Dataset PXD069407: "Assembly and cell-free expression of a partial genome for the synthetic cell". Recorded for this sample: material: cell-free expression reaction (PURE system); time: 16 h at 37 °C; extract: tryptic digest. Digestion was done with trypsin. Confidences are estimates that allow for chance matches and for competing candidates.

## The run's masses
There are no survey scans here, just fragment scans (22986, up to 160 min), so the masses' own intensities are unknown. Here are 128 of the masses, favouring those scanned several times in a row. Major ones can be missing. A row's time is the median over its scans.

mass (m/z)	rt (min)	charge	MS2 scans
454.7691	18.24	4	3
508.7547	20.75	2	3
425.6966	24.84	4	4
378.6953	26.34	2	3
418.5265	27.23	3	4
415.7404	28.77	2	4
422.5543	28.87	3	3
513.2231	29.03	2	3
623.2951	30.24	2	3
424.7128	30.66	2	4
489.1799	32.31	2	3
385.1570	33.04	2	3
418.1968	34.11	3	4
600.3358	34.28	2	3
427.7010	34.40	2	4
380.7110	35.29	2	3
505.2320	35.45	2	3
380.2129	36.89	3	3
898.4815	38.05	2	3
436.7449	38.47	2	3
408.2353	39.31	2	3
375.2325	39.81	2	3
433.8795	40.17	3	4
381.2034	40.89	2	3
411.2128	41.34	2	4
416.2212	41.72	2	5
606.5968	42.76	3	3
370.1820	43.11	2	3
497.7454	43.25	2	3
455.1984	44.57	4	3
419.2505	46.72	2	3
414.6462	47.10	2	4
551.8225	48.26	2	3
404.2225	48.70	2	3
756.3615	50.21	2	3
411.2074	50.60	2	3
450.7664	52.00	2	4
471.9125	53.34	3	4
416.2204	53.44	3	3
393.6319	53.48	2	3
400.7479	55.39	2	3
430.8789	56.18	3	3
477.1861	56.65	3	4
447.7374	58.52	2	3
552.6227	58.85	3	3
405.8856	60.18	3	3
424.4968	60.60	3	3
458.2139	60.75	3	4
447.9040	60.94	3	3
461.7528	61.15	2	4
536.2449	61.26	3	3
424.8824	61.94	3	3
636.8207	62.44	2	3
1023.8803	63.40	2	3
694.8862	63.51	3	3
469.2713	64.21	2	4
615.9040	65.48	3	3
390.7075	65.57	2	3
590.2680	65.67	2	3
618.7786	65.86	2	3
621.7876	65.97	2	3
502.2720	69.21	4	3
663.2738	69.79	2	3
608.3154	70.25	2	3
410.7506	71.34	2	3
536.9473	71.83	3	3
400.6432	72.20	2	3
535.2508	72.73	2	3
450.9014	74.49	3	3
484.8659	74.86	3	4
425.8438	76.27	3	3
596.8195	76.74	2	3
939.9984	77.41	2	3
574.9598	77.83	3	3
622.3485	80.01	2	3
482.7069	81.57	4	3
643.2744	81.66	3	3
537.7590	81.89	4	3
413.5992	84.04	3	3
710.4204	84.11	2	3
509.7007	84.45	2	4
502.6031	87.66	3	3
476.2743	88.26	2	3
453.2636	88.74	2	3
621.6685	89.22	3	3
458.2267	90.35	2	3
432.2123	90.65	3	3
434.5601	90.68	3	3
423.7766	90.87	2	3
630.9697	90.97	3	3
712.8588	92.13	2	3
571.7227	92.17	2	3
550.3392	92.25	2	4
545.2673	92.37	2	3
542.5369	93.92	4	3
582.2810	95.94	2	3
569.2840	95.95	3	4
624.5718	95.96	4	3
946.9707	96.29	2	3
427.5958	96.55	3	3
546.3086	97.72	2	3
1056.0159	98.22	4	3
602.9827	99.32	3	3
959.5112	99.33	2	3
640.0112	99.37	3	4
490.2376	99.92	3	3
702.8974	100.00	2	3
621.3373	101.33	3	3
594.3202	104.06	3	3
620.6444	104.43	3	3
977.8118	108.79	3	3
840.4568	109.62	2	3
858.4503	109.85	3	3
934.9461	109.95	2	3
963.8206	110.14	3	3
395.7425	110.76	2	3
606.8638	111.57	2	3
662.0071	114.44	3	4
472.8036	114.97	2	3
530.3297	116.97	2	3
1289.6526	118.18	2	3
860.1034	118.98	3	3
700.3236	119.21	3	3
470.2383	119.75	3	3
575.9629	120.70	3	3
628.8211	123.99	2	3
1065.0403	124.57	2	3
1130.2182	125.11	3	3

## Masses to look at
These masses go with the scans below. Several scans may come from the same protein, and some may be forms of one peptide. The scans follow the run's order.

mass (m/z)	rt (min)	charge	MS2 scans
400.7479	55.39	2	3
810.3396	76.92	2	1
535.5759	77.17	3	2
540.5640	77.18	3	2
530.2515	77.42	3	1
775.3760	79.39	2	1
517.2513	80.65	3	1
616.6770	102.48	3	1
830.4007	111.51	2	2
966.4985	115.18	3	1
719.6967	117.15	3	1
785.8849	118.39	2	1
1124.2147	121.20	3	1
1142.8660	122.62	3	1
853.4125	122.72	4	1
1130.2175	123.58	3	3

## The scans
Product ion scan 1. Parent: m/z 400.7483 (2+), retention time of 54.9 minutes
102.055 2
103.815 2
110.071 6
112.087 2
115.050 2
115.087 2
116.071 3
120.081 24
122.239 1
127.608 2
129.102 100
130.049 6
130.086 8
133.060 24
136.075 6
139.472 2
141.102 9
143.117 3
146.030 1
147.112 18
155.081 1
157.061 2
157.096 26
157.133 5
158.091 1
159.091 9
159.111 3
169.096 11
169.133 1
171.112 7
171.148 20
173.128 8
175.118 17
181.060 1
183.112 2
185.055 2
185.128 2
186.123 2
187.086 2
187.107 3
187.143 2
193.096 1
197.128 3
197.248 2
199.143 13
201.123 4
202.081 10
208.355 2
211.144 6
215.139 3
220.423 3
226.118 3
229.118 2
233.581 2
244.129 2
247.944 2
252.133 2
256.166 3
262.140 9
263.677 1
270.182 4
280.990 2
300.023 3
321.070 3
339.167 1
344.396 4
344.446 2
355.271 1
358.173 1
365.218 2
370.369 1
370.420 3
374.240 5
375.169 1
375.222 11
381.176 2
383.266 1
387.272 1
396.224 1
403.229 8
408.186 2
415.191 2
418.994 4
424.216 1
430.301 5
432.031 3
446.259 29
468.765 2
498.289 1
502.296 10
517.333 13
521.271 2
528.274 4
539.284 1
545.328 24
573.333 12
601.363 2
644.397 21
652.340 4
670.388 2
Best match: GVVVAIDK
Conf.: firm
Also possible: -
Peak assignments:
- 147.112: y1
- 262.140: y2
- 375.222: y3
- 446.259: y4
- 545.328: y5
- 644.397: y6
- 157.096: b2
- 256.166: b3
- 130.086: y1-NH3
- 244.129: y2-H2O
- 129.102: a2
- 270.182: internal VVA
- 383.266: internal VVAI
Probable co-eluting peptide: NKDGIPAVVER, charge 3, m/z 399.89; its peaks: y1 175.118, b3 358.173, y3 403.229, b4 415.191, y4 502.296, b5 528.274, y5 573.333, y6 670.388

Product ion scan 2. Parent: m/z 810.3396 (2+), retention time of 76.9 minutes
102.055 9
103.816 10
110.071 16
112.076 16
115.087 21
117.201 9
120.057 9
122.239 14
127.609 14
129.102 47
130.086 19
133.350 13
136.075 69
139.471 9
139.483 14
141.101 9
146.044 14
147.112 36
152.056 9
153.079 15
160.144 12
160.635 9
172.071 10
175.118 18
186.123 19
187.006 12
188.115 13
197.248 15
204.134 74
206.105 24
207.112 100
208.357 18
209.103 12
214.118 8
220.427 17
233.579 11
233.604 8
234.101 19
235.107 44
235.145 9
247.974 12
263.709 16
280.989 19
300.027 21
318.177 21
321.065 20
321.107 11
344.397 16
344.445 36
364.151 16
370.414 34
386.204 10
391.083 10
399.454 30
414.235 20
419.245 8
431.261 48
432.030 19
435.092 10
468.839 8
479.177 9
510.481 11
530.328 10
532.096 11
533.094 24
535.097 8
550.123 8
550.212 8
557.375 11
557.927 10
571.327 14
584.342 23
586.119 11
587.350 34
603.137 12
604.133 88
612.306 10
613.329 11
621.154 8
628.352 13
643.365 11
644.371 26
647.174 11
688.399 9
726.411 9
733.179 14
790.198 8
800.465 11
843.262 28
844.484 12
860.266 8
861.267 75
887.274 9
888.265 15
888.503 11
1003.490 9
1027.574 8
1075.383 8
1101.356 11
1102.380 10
Best match: AYEDAETVTGVINGK plus an iron(III) ion in place of three protons (+52.911 Da), site not determined
Conf.: good
Also possible: -
Peak assignments:
- 147.112: y1
- 204.134: y2
- 318.177: y3
- 431.261: y4
- 530.328: y5
- 587.350: y6
- 688.399: y7
- 888.503: y9
- 235.107: b2
- 364.151: b3
- 532.096: b4
- 129.102: y1-H2O
- 130.086: y1-NH3
- 186.123: y2-H2O
- 414.235: y4-NH3
- 207.112: a2
- 102.055: imm E
- 136.075: imm Y

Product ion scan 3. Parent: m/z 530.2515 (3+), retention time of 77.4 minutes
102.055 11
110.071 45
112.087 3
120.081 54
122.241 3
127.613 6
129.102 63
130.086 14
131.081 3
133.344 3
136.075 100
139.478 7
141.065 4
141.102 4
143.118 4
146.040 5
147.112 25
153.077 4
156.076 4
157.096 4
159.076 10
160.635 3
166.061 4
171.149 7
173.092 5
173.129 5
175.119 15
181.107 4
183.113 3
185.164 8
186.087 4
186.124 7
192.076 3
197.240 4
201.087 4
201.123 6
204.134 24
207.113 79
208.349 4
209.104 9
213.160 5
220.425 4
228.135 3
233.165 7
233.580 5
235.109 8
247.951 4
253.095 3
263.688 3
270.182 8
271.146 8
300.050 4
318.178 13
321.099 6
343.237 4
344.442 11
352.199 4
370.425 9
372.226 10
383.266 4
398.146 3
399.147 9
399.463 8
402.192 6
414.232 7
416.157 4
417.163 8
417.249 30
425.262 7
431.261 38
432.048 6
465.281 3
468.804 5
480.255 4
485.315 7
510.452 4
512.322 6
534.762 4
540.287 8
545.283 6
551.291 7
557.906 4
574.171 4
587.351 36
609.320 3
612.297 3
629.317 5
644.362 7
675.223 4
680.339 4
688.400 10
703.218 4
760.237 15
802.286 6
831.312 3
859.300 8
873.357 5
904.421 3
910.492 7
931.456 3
Compared with scan 2, the neutral mass is about 30.93 Da lighter. Shared peaks include scan 2's b2, y1, y2, y3, y4, y6 and y7.
Best match: AYEDAETVTGVINGK and a sodium ion in place of a proton (+21.982 Da), position not fixed by the fragments
Conf.: good
Also possible: -
Peak assignments:
- 147.112: y1
- 204.134: y2
- 318.178: y3
- 431.261: y4
- 587.351: y6
- 688.400: y7
- 235.109: b2
- 802.286: b7
- 129.102: y1-H2O
- 130.086: y1-NH3
- 186.124: y2-H2O
- 414.232: y4-NH3
- 207.113: a2
- 270.182: internal GVI
- 102.055: imm E
- 136.075: imm Y

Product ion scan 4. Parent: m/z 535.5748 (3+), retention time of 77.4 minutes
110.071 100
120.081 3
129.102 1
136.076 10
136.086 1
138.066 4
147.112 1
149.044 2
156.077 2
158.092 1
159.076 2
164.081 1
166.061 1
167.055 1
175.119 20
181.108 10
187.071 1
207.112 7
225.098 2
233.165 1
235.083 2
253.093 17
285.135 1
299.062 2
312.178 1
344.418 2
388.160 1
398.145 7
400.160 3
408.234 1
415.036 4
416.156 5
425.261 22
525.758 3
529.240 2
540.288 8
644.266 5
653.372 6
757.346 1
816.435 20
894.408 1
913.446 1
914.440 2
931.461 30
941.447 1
Best match: AYEDAETVTGVINGK with a calcium ion in place of two protons (+37.947 Da); the site is not settled
Conf.: speculative
Also possible: -
Peak assignments:
- 147.112: y1
- 129.102: y1-H2O
- 207.112: a2
- 136.076: imm Y

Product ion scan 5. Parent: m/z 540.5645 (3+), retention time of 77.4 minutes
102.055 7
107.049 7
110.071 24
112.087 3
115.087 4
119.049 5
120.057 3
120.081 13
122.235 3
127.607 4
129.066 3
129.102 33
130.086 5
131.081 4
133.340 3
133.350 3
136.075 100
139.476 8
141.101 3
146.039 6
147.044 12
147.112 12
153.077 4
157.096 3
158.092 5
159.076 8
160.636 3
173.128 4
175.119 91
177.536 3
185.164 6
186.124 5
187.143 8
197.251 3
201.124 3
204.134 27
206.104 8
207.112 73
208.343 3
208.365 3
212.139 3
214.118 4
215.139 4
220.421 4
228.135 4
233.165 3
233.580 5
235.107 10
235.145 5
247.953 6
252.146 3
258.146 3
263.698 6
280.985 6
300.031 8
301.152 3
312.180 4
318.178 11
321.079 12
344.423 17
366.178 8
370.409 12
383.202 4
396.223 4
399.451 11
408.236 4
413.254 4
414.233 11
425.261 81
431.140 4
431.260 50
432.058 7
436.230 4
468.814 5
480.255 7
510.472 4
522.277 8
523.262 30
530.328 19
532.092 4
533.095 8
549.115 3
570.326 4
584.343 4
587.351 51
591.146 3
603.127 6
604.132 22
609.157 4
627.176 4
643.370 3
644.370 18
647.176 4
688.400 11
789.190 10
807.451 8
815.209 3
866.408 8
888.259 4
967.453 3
Same neutral mass as scan 2, in a different charge state. A modification may sit on another residue here, which would move the fragments between the two sites. The peaks in common include scan 2's b4, y1, y2, y3, y4, y5, y6 and y7.
Best match: AYEDAETVTGVINGK and an iron(III) ion in place of three protons (+52.911 Da), position not fixed by the fragments
Conf.: good
Also possible: -
Peak assignments:
- 147.112: y1
- 204.134: y2
- 318.178: y3
- 431.260: y4
- 530.328: y5
- 587.351: y6
- 688.400: y7
- 235.107: b2
- 532.092: b4
- 603.127: b5
- 129.102: y1-H2O
- 130.086: y1-NH3
- 186.124: y2-H2O
- 301.152: y3-NH3
- 414.233: y4-NH3
- 570.326: y6-NH3
- 815.209: b7-H2O
- 207.112: a2
- 258.146: internal VTG
- 102.055: imm E
- 136.075: imm Y

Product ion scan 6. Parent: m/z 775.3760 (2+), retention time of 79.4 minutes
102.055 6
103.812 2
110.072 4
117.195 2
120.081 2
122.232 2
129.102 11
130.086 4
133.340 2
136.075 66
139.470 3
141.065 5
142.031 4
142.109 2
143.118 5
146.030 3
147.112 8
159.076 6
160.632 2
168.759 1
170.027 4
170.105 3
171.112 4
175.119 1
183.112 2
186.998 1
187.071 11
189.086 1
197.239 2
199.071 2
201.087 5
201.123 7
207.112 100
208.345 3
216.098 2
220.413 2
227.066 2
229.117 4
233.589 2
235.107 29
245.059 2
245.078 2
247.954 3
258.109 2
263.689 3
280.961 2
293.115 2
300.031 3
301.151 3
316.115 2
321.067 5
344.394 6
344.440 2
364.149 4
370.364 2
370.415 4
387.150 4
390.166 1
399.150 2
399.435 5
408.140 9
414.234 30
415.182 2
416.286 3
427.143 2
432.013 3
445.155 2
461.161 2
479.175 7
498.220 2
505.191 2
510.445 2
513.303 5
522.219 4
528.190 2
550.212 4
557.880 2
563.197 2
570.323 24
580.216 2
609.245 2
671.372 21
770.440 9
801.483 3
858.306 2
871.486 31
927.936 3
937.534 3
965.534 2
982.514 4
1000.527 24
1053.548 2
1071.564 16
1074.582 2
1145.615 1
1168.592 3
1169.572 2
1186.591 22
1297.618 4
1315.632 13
Against scan 2, the neutral mass is about 69.93 Da lighter. Shared peaks include scan 2's b2, b3 and y1.
Best match: AYEDAETVTGVIN[Ammonia-loss]GK
Conf.: fair
Also possible: -
Peak assignments:
- 147.112: y1
- 301.151: y3
- 414.234: y4
- 513.303: y5
- 570.323: y6
- 671.372: y7
- 770.440: y8
- 871.486: y9
- 1000.527: y10
- 1071.564: y11
- 1186.591: y12
- 1315.632: y13
- 235.107: b2
- 364.149: b3
- 479.175: b4
- 550.212: b5
- 129.102: y1-H2O
- 130.086: y1-NH3
- 982.514: y10-H2O
- 1053.548: y11-H2O
- 1169.572: y12-NH3
- 1297.618: y13-H2O
- 461.161: b4-H2O
- 207.112: a2
- 522.219: a5
- 141.065: internal TG-H2O
- 159.076: internal TG
- 183.112: internal TV-H2O
- 187.071: internal DA
- 201.087: internal AE
- 201.123: internal TV
- 227.066: internal ED-H2O
- 245.078: internal ED
- 293.115: internal YE
- 316.115: internal EDA
- 408.140: internal YED
- 445.155: internal EDAE
- 102.055: imm E
- 136.075: imm Y

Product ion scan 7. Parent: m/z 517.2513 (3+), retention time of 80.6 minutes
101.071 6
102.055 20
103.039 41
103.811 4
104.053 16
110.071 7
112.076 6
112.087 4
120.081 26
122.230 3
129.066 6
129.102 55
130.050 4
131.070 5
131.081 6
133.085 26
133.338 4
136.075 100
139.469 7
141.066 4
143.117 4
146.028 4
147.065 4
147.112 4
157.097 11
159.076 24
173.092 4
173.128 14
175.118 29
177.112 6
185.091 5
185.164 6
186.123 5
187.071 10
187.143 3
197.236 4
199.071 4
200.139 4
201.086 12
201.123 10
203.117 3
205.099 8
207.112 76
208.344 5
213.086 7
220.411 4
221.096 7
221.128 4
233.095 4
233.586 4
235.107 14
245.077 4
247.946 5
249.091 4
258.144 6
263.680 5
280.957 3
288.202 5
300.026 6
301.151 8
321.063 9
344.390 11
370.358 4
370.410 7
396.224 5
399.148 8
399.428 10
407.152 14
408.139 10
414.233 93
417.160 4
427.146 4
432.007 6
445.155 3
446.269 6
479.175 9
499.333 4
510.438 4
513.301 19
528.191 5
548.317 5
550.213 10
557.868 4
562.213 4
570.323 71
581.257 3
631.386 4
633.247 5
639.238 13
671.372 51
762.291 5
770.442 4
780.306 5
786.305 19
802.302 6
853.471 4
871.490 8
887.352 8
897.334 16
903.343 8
Best match: AYEDAETVTGVIN[Ammonia-loss]GK
Conf.: fair
Also possible: -
Peak assignments:
- 147.112: y1
- 301.151: y3
- 414.233: y4
- 513.301: y5
- 570.323: y6
- 671.372: y7
- 770.442: y8
- 871.490: y9
- 235.107: b2
- 479.175: b4
- 550.213: b5
- 780.306: b7
- 129.102: y1-H2O
- 186.123: y2-H2O
- 396.224: y4-H2O
- 853.471: y9-H2O
- 762.291: b7-H2O
- 207.112: a2
- 131.081: internal TG-CO
- 141.066: internal TG-H2O
- 157.097: internal GV
- 159.076: internal TG
- 173.092: internal AE-CO
- 173.128: internal TV-CO
- 187.071: internal DA
- 201.086: internal AE
- 201.123: internal TV
- 245.077: internal ED
- 258.144: internal VTG
- 408.139: internal YED
- 417.160: internal DAET
- 445.155: internal EDAE
- 102.055: imm E
- 136.075: imm Y

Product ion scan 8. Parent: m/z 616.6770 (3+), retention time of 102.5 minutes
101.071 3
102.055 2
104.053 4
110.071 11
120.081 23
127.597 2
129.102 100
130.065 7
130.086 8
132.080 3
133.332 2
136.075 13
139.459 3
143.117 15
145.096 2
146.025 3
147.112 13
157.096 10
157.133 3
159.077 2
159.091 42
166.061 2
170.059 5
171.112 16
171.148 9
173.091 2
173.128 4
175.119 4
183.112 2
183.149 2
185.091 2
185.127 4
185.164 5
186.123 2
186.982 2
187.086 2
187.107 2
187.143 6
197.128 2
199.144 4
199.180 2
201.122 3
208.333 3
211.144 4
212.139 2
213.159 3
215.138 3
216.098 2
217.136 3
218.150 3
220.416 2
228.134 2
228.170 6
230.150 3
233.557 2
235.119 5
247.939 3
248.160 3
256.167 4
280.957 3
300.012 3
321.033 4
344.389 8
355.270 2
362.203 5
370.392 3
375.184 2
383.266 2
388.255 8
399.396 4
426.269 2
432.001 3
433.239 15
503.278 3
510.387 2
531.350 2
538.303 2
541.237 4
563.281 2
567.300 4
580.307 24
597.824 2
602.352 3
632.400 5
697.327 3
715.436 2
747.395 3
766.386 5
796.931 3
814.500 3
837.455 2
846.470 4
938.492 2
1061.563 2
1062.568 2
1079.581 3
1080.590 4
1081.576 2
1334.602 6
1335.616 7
Against scan 1, the neutral mass is about 1047.53 Da heavier. The peaks in common include scan 1's b2, b3 and y1.
Best match: GVVVAIDKDVVLVDAGLK, carrying a calcium ion in place of two protons (+37.947 Da) at an undetermined site
Conf.: good
Also possible: -
Peak assignments:
- 147.112: y1
- 388.255: y4
- 503.278: y5
- 602.352: y6
- 715.436: y7
- 814.500: y8
- 597.824: y11²⁺
- 747.395: y14²⁺
- 796.931: y15²⁺
- 846.470: y16²⁺
- 157.096: b2
- 256.167: b3
- 426.269: b5
- 567.300: b11²⁺
- 130.086: y1-NH3
- 837.455: y16-H2O²⁺
- 129.102: a2
- 228.170: a3
- 383.266: internal VVAI

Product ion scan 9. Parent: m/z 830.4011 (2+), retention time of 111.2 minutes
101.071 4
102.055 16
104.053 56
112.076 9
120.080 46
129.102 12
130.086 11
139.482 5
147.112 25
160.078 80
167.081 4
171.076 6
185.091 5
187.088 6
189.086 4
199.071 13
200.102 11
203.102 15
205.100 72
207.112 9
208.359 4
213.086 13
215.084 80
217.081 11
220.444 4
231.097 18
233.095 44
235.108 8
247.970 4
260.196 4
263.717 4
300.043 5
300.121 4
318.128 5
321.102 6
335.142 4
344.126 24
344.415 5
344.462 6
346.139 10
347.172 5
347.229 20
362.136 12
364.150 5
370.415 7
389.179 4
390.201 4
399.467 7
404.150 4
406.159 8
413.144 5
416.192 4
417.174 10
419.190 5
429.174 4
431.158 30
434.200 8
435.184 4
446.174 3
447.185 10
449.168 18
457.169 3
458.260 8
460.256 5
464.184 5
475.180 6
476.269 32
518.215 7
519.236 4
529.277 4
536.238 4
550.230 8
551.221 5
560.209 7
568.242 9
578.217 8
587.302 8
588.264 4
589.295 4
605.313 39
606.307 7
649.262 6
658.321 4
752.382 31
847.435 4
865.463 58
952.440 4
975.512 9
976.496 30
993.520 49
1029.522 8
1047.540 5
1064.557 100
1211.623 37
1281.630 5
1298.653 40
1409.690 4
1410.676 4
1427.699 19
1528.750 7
Best match: MTESFAQLFEESLK
Conf.: firm
Also possible: -
Peak assignments:
- 147.112: y1
- 260.196: y2
- 347.229: y3
- 476.269: y4
- 605.313: y5
- 752.382: y6
- 865.463: y7
- 993.520: y8
- 1064.557: y9
- 1211.623: y10
- 1298.653: y11
- 1427.699: y12
- 1528.750: y13
- 233.095: b2
- 362.136: b3
- 449.168: b4
- 129.102: y1-H2O
- 130.086: y1-NH3
- 458.260: y4-H2O
- 587.302: y5-H2O
- 975.512: y8-H2O
- 976.496: y8-NH3
- 1047.540: y9-NH3
- 1281.630: y11-NH3
- 1409.690: y12-H2O
- 1410.676: y12-NH3
- 215.084: b2-H2O
- 344.126: b3-H2O
- 431.158: b4-H2O
- 649.262: b6-H2O
- 205.100: a2
- 189.086: internal ES-CO
- 199.071: internal ES-H2O
- 200.102: internal AQ
- 203.102: internal TE-CO
- 207.112: internal SF-CO
- 213.086: internal TE-H2O
- 217.081: internal ES
- 231.097: internal TE
- 235.108: internal SF
- 318.128: internal TES
- 346.139: internal ESF-H2O
- 347.172: internal FAQ
- 364.150: internal ESF
- 390.201: internal LFE
- 406.159: internal FEE
- 434.200: internal SFAQ
- 435.184: internal ESFA
- 460.256: internal FAQL
- 101.071: imm Q
- 102.055: imm E
- 104.053: imm M
- 120.080: imm F

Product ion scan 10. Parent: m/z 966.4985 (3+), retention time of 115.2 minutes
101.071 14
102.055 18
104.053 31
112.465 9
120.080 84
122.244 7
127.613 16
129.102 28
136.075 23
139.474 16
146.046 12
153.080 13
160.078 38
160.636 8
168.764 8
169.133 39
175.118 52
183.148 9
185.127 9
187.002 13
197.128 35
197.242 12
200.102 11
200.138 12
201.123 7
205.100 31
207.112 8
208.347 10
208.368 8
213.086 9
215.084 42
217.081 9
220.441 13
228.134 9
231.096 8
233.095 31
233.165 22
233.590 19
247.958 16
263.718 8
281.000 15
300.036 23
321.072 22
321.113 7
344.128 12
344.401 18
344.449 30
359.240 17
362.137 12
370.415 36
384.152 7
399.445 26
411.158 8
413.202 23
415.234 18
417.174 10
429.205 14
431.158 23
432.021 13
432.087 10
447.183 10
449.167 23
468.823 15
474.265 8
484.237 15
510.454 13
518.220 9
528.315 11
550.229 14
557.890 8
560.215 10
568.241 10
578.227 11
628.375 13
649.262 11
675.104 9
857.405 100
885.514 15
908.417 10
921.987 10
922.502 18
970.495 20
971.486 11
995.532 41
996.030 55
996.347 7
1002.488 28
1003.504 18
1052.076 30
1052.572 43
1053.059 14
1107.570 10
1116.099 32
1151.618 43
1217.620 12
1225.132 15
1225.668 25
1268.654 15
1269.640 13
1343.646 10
Against scan 9, this peptide measures about 1237.69 Da heavier. The peaks in common include that scan's b2, b3 and b4.
Best match: MTESFAQLFEESLKEIETRPGSIVR
Conf.: good
Also possible: -
Peak assignments:
- 175.118: y1
- 628.375: y6
- 885.514: y8
- 921.987: y16²⁺
- 995.532: y17²⁺
- 1052.076: y18²⁺
- 1116.099: y19²⁺
- 1151.618: y20²⁺
- 1268.654: y22²⁺
- 233.095: b2
- 362.137: b3
- 449.167: b4
- 908.417: b8
- 1107.570: y19-NH3²⁺
- 215.084: b2-H2O
- 344.128: b3-H2O
- 431.158: b4-H2O
- 578.227: b5-H2O
- 649.262: b6-H2O
- 205.100: a2
- 101.071: imm Q
- 102.055: imm E
- 104.053: imm M
- 120.080: imm F
- 996.030: y17²⁺ isotope
- 1052.572: y18²⁺ isotope

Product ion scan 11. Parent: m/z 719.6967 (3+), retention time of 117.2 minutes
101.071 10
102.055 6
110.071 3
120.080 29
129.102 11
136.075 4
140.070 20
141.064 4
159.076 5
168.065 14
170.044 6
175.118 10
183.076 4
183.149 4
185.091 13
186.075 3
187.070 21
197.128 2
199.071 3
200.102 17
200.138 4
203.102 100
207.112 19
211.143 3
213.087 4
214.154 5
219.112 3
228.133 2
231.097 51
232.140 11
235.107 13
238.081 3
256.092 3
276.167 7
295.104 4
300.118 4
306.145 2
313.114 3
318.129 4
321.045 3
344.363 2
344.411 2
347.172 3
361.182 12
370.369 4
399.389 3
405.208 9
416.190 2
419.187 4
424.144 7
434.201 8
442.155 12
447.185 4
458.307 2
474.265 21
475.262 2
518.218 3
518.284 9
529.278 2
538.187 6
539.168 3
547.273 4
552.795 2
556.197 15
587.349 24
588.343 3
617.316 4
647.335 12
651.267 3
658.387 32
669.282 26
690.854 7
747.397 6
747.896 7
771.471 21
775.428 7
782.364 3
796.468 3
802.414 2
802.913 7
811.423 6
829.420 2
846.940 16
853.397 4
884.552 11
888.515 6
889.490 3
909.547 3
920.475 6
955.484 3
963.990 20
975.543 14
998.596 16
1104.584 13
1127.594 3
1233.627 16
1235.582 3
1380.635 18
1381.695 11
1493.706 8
Best match: TESFAQLFEESLKEIETR
Conf.: firm
Also possible: -
Peak assignments:
- 175.118: y1
- 276.167: y2
- 405.208: y3
- 647.335: y5
- 775.428: y6
- 888.515: y7
- 975.543: y8
- 1104.584: y9
- 552.795: y9²⁺
- 1233.627: y10
- 617.316: y10²⁺
- 690.854: y11²⁺
- 747.397: y12²⁺
- 811.423: y13²⁺
- 846.940: y14²⁺
- 920.475: y15²⁺
- 963.990: y16²⁺
- 231.097: b2
- 318.129: b3
- 802.414: y13-H2O²⁺
- 802.913: y13-NH3²⁺
- 955.484: y16-NH3²⁺
- 213.087: b2-H2O
- 300.118: b3-H2O
- 447.185: b4-H2O
- 518.218: b5-H2O
- 1493.706: b13-NH3
- 203.102: a2
- 200.102: internal AQ
- 207.112: internal SF-CO
- 219.112: internal FA
- 235.107: internal SF
- 306.145: internal SFA
- 347.172: internal FAQ
- 434.201: internal SFAQ
- 101.071: imm Q
- 102.055: imm E
- 120.080: imm F
- 747.896: y12²⁺ isotope

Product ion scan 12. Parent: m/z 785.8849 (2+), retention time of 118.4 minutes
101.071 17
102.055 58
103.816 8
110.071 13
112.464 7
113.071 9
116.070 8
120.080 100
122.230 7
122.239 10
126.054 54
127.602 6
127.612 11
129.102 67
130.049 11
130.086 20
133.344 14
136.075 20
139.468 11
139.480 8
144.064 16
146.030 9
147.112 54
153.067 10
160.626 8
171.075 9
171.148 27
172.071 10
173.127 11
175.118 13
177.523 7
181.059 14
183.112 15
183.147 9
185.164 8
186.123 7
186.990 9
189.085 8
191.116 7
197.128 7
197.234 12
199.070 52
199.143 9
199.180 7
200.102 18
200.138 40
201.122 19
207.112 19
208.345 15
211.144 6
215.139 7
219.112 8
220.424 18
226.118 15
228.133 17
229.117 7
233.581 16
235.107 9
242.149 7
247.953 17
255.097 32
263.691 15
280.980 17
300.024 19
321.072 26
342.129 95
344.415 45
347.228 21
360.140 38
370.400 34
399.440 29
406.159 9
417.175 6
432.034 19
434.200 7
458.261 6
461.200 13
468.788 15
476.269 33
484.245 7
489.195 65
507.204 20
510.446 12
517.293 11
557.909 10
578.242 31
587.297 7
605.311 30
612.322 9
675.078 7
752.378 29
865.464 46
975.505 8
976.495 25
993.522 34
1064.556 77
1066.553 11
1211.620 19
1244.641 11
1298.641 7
Compared with scan 9, this peptide measures about 89.03 Da lighter. Recurring here: that scan's y4, y5, y6, y7, y8, y9, y10 and y11. Moved by the same mass: scan 9's b2 to 144.064 (b1 here), b4 to 360.140 (b3 here).
Best match: [Acetyl]-TESFAQLFEESLK
Conf.: firm
Also possible: -
Peak assignments:
- 147.112: y1
- 347.228: y3
- 476.269: y4
- 605.311: y5
- 752.378: y6
- 865.464: y7
- 993.522: y8
- 1064.556: y9
- 1211.620: y10
- 1298.641: y11
- 144.064: b1
- 360.140: b3
- 507.204: b4
- 578.242: b5
- 129.102: y1-H2O
- 130.086: y1-NH3
- 458.261: y4-H2O
- 587.297: y5-H2O
- 975.505: y8-H2O
- 976.495: y8-NH3
- 255.097: b2-H2O
- 342.129: b3-H2O
- 489.195: b4-H2O
- 116.070: a1
- 173.127: internal SL-CO
- 183.112: internal SL-H2O
- 191.116: internal FA-CO
- 200.102: internal AQ
- 201.122: internal SL
- 207.112: internal SF-CO
- 219.112: internal FA
- 235.107: internal SF
- 242.149: internal QL
- 406.159: internal FEE
- 434.200: internal SFAQ
- 101.071: imm Q
- 102.055: imm E
- 120.080: imm F

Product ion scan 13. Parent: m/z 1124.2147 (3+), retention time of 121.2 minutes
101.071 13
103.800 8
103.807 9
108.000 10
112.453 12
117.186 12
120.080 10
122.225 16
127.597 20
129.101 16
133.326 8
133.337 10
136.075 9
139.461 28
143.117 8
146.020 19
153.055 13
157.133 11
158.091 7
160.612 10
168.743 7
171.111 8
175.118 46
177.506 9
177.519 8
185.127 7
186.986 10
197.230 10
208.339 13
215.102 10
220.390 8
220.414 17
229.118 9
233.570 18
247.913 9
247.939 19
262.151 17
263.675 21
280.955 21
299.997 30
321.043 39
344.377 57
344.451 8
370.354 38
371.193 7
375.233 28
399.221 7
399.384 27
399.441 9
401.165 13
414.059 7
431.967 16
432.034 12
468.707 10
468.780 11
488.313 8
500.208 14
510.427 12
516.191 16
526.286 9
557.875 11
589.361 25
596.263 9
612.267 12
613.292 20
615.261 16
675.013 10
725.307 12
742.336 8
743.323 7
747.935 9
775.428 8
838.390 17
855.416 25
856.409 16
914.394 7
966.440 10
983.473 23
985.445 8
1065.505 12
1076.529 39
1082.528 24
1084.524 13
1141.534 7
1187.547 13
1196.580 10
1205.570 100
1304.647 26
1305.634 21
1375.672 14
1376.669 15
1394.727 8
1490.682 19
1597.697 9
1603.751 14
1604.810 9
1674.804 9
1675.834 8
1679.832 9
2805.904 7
Best match: NAQGELEIQVGDEVDVALDAVED[Dehydrated]GFGETLLSR
Conf.: good
Also possible: -
Peak assignments:
- 175.118: y1
- 262.151: y2
- 375.233: y3
- 488.313: y4
- 589.361: y5
- 775.428: y7
- 1076.529: y10
- 1205.570: y11
- 1304.647: y12
- 1375.672: y13
- 1490.682: y14
- 1674.804: y16
- 500.208: b5
- 613.292: b6
- 742.336: b7
- 855.416: b8
- 983.473: b9
- 1082.528: b10
- 1187.547: y11-H2O
- 596.263: b6-NH3
- 725.307: b7-NH3
- 838.390: b8-NH3
- 966.440: b9-NH3
- 1065.505: b10-NH3
- 158.091: a2
- 371.193: internal EIQ
- 399.221: internal DVAL
- 401.165: internal VGDE
- 101.071: imm Q
- 120.080: imm F
- 1376.669: y13 isotope

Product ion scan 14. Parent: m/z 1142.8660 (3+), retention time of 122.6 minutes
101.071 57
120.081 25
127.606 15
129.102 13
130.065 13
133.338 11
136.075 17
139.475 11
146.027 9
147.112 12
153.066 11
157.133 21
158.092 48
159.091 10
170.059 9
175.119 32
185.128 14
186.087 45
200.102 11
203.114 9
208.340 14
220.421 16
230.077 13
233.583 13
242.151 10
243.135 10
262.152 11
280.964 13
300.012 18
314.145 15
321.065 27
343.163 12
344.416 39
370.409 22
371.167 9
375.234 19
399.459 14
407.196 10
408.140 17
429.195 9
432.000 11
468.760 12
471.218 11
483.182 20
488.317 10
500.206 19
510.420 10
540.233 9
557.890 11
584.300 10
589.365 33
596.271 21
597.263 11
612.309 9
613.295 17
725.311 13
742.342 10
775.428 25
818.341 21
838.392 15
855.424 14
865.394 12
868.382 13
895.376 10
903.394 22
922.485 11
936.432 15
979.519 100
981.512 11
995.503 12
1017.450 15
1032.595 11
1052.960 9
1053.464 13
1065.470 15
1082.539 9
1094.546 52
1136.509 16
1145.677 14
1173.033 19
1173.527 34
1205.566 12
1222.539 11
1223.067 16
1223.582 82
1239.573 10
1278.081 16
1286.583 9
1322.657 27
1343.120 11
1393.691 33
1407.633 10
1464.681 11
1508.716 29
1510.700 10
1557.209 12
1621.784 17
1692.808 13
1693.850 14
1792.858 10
Compared with scan 13, this peptide measures about 55.95 Da heavier. Recurring here: scan 13's b8, b10, y1, y2, y3, y4, y5 and y7.
Best match: NAQGELEIQVGDEVDVALDAVEDGFGETLLSR, carrying a calcium ion in place of two protons (+37.947 Da) at an undetermined site
Conf.: good
Also possible: -
Peak assignments:
- 175.119: y1
- 262.152: y2
- 375.234: y3
- 488.317: y4
- 589.365: y5
- 775.428: y7
- 922.485: y8
- 979.519: y9
- 1094.546: y10
- 1223.582: y11
- 612.309: y11²⁺
- 1322.657: y12
- 1393.691: y13
- 1508.716: y14
- 1621.784: y15
- 1173.033: y22²⁺
- 1222.539: y23²⁺
- 1286.583: y24²⁺
- 1343.120: y25²⁺
- 1407.633: y26²⁺
- 1557.209: y29²⁺
- 186.087: b2
- 314.145: b3
- 371.167: b4
- 500.206: b5
- 613.295: b6
- 742.342: b7
- 855.424: b8
- 1082.539: b10
- 1205.566: y11-H2O
- 1278.081: y24-NH3²⁺
- 483.182: b5-NH3
- 596.271: b6-NH3
- 725.311: b7-NH3
- 838.392: b8-NH3
- 158.092: a2
- 157.133: internal AL-CO
- 185.128: internal AL
- 200.102: internal AQ
- 242.151: internal IQ
- 243.135: internal EL
- 429.195: internal GELE
- 101.071: imm Q
- 120.081: imm F
- 1173.527: y22²⁺ isotope

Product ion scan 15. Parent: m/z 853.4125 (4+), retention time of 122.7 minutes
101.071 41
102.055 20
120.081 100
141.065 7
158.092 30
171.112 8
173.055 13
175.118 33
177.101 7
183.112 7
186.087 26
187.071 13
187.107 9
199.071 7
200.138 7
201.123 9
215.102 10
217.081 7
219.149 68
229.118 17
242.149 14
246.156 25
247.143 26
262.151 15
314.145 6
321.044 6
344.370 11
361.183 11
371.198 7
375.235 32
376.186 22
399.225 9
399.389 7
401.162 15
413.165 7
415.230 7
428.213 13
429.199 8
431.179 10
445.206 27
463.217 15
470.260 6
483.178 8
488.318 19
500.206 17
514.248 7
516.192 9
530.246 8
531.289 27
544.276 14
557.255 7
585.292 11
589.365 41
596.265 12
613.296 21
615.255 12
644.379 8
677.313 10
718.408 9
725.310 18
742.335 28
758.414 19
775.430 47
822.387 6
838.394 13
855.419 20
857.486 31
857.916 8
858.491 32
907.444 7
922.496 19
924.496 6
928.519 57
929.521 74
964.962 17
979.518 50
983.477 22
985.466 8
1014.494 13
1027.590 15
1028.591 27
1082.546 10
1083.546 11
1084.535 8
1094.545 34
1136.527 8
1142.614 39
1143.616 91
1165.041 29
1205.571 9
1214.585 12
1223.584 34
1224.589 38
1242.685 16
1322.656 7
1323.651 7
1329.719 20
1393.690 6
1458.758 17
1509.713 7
Compared with scan 14, this peptide measures about 15.96 Da lighter. Shared peaks include scan 14's y5, y7, y8, y9, y10, y11, y12 and y13. Shifted by that mass, divided by the ion's charge: that scan's y22²⁺ to 1165.041, y23²⁺ to 1214.585.
Best match: NAQGELEIQVGDEVDVALDAVEDGFGETLLSR and a sodium ion in place of a proton (+21.982 Da), position not fixed by the fragments
Conf.: good
Also possible: -
Peak assignments:
- 175.118: y1
- 262.151: y2
- 375.235: y3
- 488.318: y4
- 589.365: y5
- 718.408: y6
- 775.430: y7
- 922.496: y8
- 979.518: y9
- 1094.545: y10
- 1223.584: y11
- 1322.656: y12
- 1393.690: y13
- 857.916: y16²⁺
- 907.444: y17²⁺
- 964.962: y18²⁺
- 1014.494: y19²⁺
- 1136.527: y21²⁺
- 1165.041: y22²⁺
- 1214.585: y23²⁺
- 186.087: b2
- 314.145: b3
- 500.206: b5
- 613.296: b6
- 742.335: b7
- 855.419: b8
- 983.477: b9
- 1082.546: b10
- 1205.571: y11-H2O
- 483.178: b5-NH3
- 596.265: b6-NH3
- 725.310: b7-NH3
- 838.394: b8-NH3
- 158.092: a2
- 171.112: internal VA
- 173.055: internal GD
- 183.112: internal LS-H2O
- 187.071: internal GE
- 187.107: internal VD-CO
- 201.123: internal LS
- 215.102: internal VD
- 229.118: internal EV
- 242.149: internal IQ
- 399.225: internal DVAL
- 428.213: internal QGEL
- 429.199: internal GELE
- 470.260: internal EIQV
- 101.071: imm Q
- 102.055: imm E
- 120.081: imm F
- 1083.546: b10 isotope
- 1224.589: y11 isotope
- 1323.651: y12 isotope

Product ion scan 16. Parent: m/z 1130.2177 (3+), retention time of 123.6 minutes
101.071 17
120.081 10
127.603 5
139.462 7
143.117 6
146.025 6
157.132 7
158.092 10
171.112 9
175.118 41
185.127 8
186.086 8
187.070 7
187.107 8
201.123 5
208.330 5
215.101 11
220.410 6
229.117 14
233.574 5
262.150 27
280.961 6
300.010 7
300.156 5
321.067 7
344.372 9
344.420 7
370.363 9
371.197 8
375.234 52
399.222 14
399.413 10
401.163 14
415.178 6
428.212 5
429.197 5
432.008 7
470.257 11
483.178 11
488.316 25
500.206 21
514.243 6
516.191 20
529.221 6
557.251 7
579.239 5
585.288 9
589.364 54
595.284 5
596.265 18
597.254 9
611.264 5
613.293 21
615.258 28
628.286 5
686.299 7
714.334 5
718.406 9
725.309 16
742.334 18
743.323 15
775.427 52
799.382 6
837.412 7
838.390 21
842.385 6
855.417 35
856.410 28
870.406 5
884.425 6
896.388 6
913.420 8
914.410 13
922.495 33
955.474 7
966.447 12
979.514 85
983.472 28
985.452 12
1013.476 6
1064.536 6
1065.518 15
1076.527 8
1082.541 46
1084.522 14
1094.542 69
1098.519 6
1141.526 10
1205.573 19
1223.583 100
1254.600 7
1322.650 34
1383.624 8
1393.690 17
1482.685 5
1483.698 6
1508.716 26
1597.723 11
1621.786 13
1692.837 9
Against scan 13, this peptide measures about 18.01 Da heavier. Shared peaks include scan 13's b9, b10, y1, y2, y3, y4, y5 and y7. Moved by the same mass: scan 13's y10 to 1094.542, y11 to 1223.583, y12 to 1322.650, y13 to 1393.690, y14 to 1508.716.
Best match: NAQGELEIQVGDEVDVALDAVEDGFGETLLSR
Conf.: firm
Also possible: -
Peak assignments:
- 175.118: y1
- 262.150: y2
- 375.234: y3
- 488.316: y4
- 589.364: y5
- 718.406: y6
- 775.427: y7
- 922.495: y8
- 979.514: y9
- 1094.542: y10
- 1223.583: y11
- 1322.650: y12
- 1393.690: y13
- 1508.716: y14
- 1621.786: y15
- 1692.837: y16
- 186.086: b2
- 500.206: b5
- 613.293: b6
- 742.334: b7
- 855.417: b8
- 983.472: b9
- 1082.541: b10
- 1254.600: b12
- 1383.624: b13
- 1597.723: b15
- 1076.527: y10-H2O
- 1205.573: y11-H2O
- 483.178: b5-NH3
- 595.284: b6-H2O
- 596.265: b6-NH3
- 725.309: b7-NH3
- 837.412: b8-H2O
- 838.390: b8-NH3
- 966.447: b9-NH3
- 1064.536: b10-H2O
- 1065.518: b10-NH3
- 158.092: a2
- 714.334: a7
- 955.474: a9
- 143.117: internal VA-CO
- 157.132: internal AL-CO
- 171.112: internal VA
- 185.127: internal AL
- 187.070: internal GE
- 187.107: internal VD-CO
- 201.123: internal LS
- 215.101: internal VD
- 229.117: internal EV
- 300.156: internal GEL
- 399.222: internal DVAL
- 401.163: internal VGDE
- 415.178: internal DAVE
- 428.212: internal QGEL
- 429.197: internal GELE
- 470.257: internal EIQV
- 101.071: imm Q
- 120.081: imm F

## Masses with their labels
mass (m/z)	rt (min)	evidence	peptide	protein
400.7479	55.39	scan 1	GVVVAIDK	rpsA
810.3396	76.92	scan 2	AYEDAETVTGVINGK plus an iron(III) ion in place of three protons (+52.911 Da), site not determined	rpsA
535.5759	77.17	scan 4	AYEDAETVTGVINGK, carrying a calcium ion in place of two protons (+37.947 Da) at an undetermined site (only a guess)	rpsA, if the peptide is right
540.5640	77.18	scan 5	AYEDAETVTGVINGK + an iron(III) ion in place of three protons (+52.911 Da) (site open)	rpsA
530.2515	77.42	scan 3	AYEDAETVTGVINGK, carrying a sodium ion in place of a proton (+21.982 Da) at an undetermined site	rpsA
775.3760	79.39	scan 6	AYEDAETVTGVIN[Ammonia-loss]GK (uncertain)	rpsA, if the peptide is right
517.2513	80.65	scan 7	AYEDAETVTGVIN[Ammonia-loss]GK (uncertain)	rpsA, if the peptide is right
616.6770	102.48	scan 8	GVVVAIDKDVVLVDAGLK, carrying a calcium ion in place of two protons (+37.947 Da) at an undetermined site	rpsA
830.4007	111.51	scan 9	MTESFAQLFEESLK	rpsA
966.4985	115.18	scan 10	MTESFAQLFEESLKEIETRPGSIVR	rpsA
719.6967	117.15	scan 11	TESFAQLFEESLKEIETR	rpsA
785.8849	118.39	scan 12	[Acetyl]-TESFAQLFEESLK	rpsA
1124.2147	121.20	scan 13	NAQGELEIQVGDEVDVALDAVED[Dehydrated]GFGETLLSR	rpsA
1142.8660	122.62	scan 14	NAQGELEIQVGDEVDVALDAVEDGFGETLLSR and a calcium ion in place of two protons (+37.947 Da), position not fixed by the fragments	rpsA
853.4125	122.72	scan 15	NAQGELEIQVGDEVDVALDAVEDGFGETLLSR and a sodium ion in place of a proton (+21.982 Da), position not fixed by the fragments	rpsA
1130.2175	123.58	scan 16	NAQGELEIQVGDEVDVALDAVEDGFGETLLSR	rpsA

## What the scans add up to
- Scans 1, 2, 3, 5, 8, 9, 10, 11, 12, 13, 14, 15 and 16: 8 peptides of Small ribosomal subunit protein bS1 (rpsA, P0AG69, Escherichia coli). These scans cover residues 1-43, 55-86 and 101-115 of its 557 residues. Scans 4, 6 and 7 may belong here too.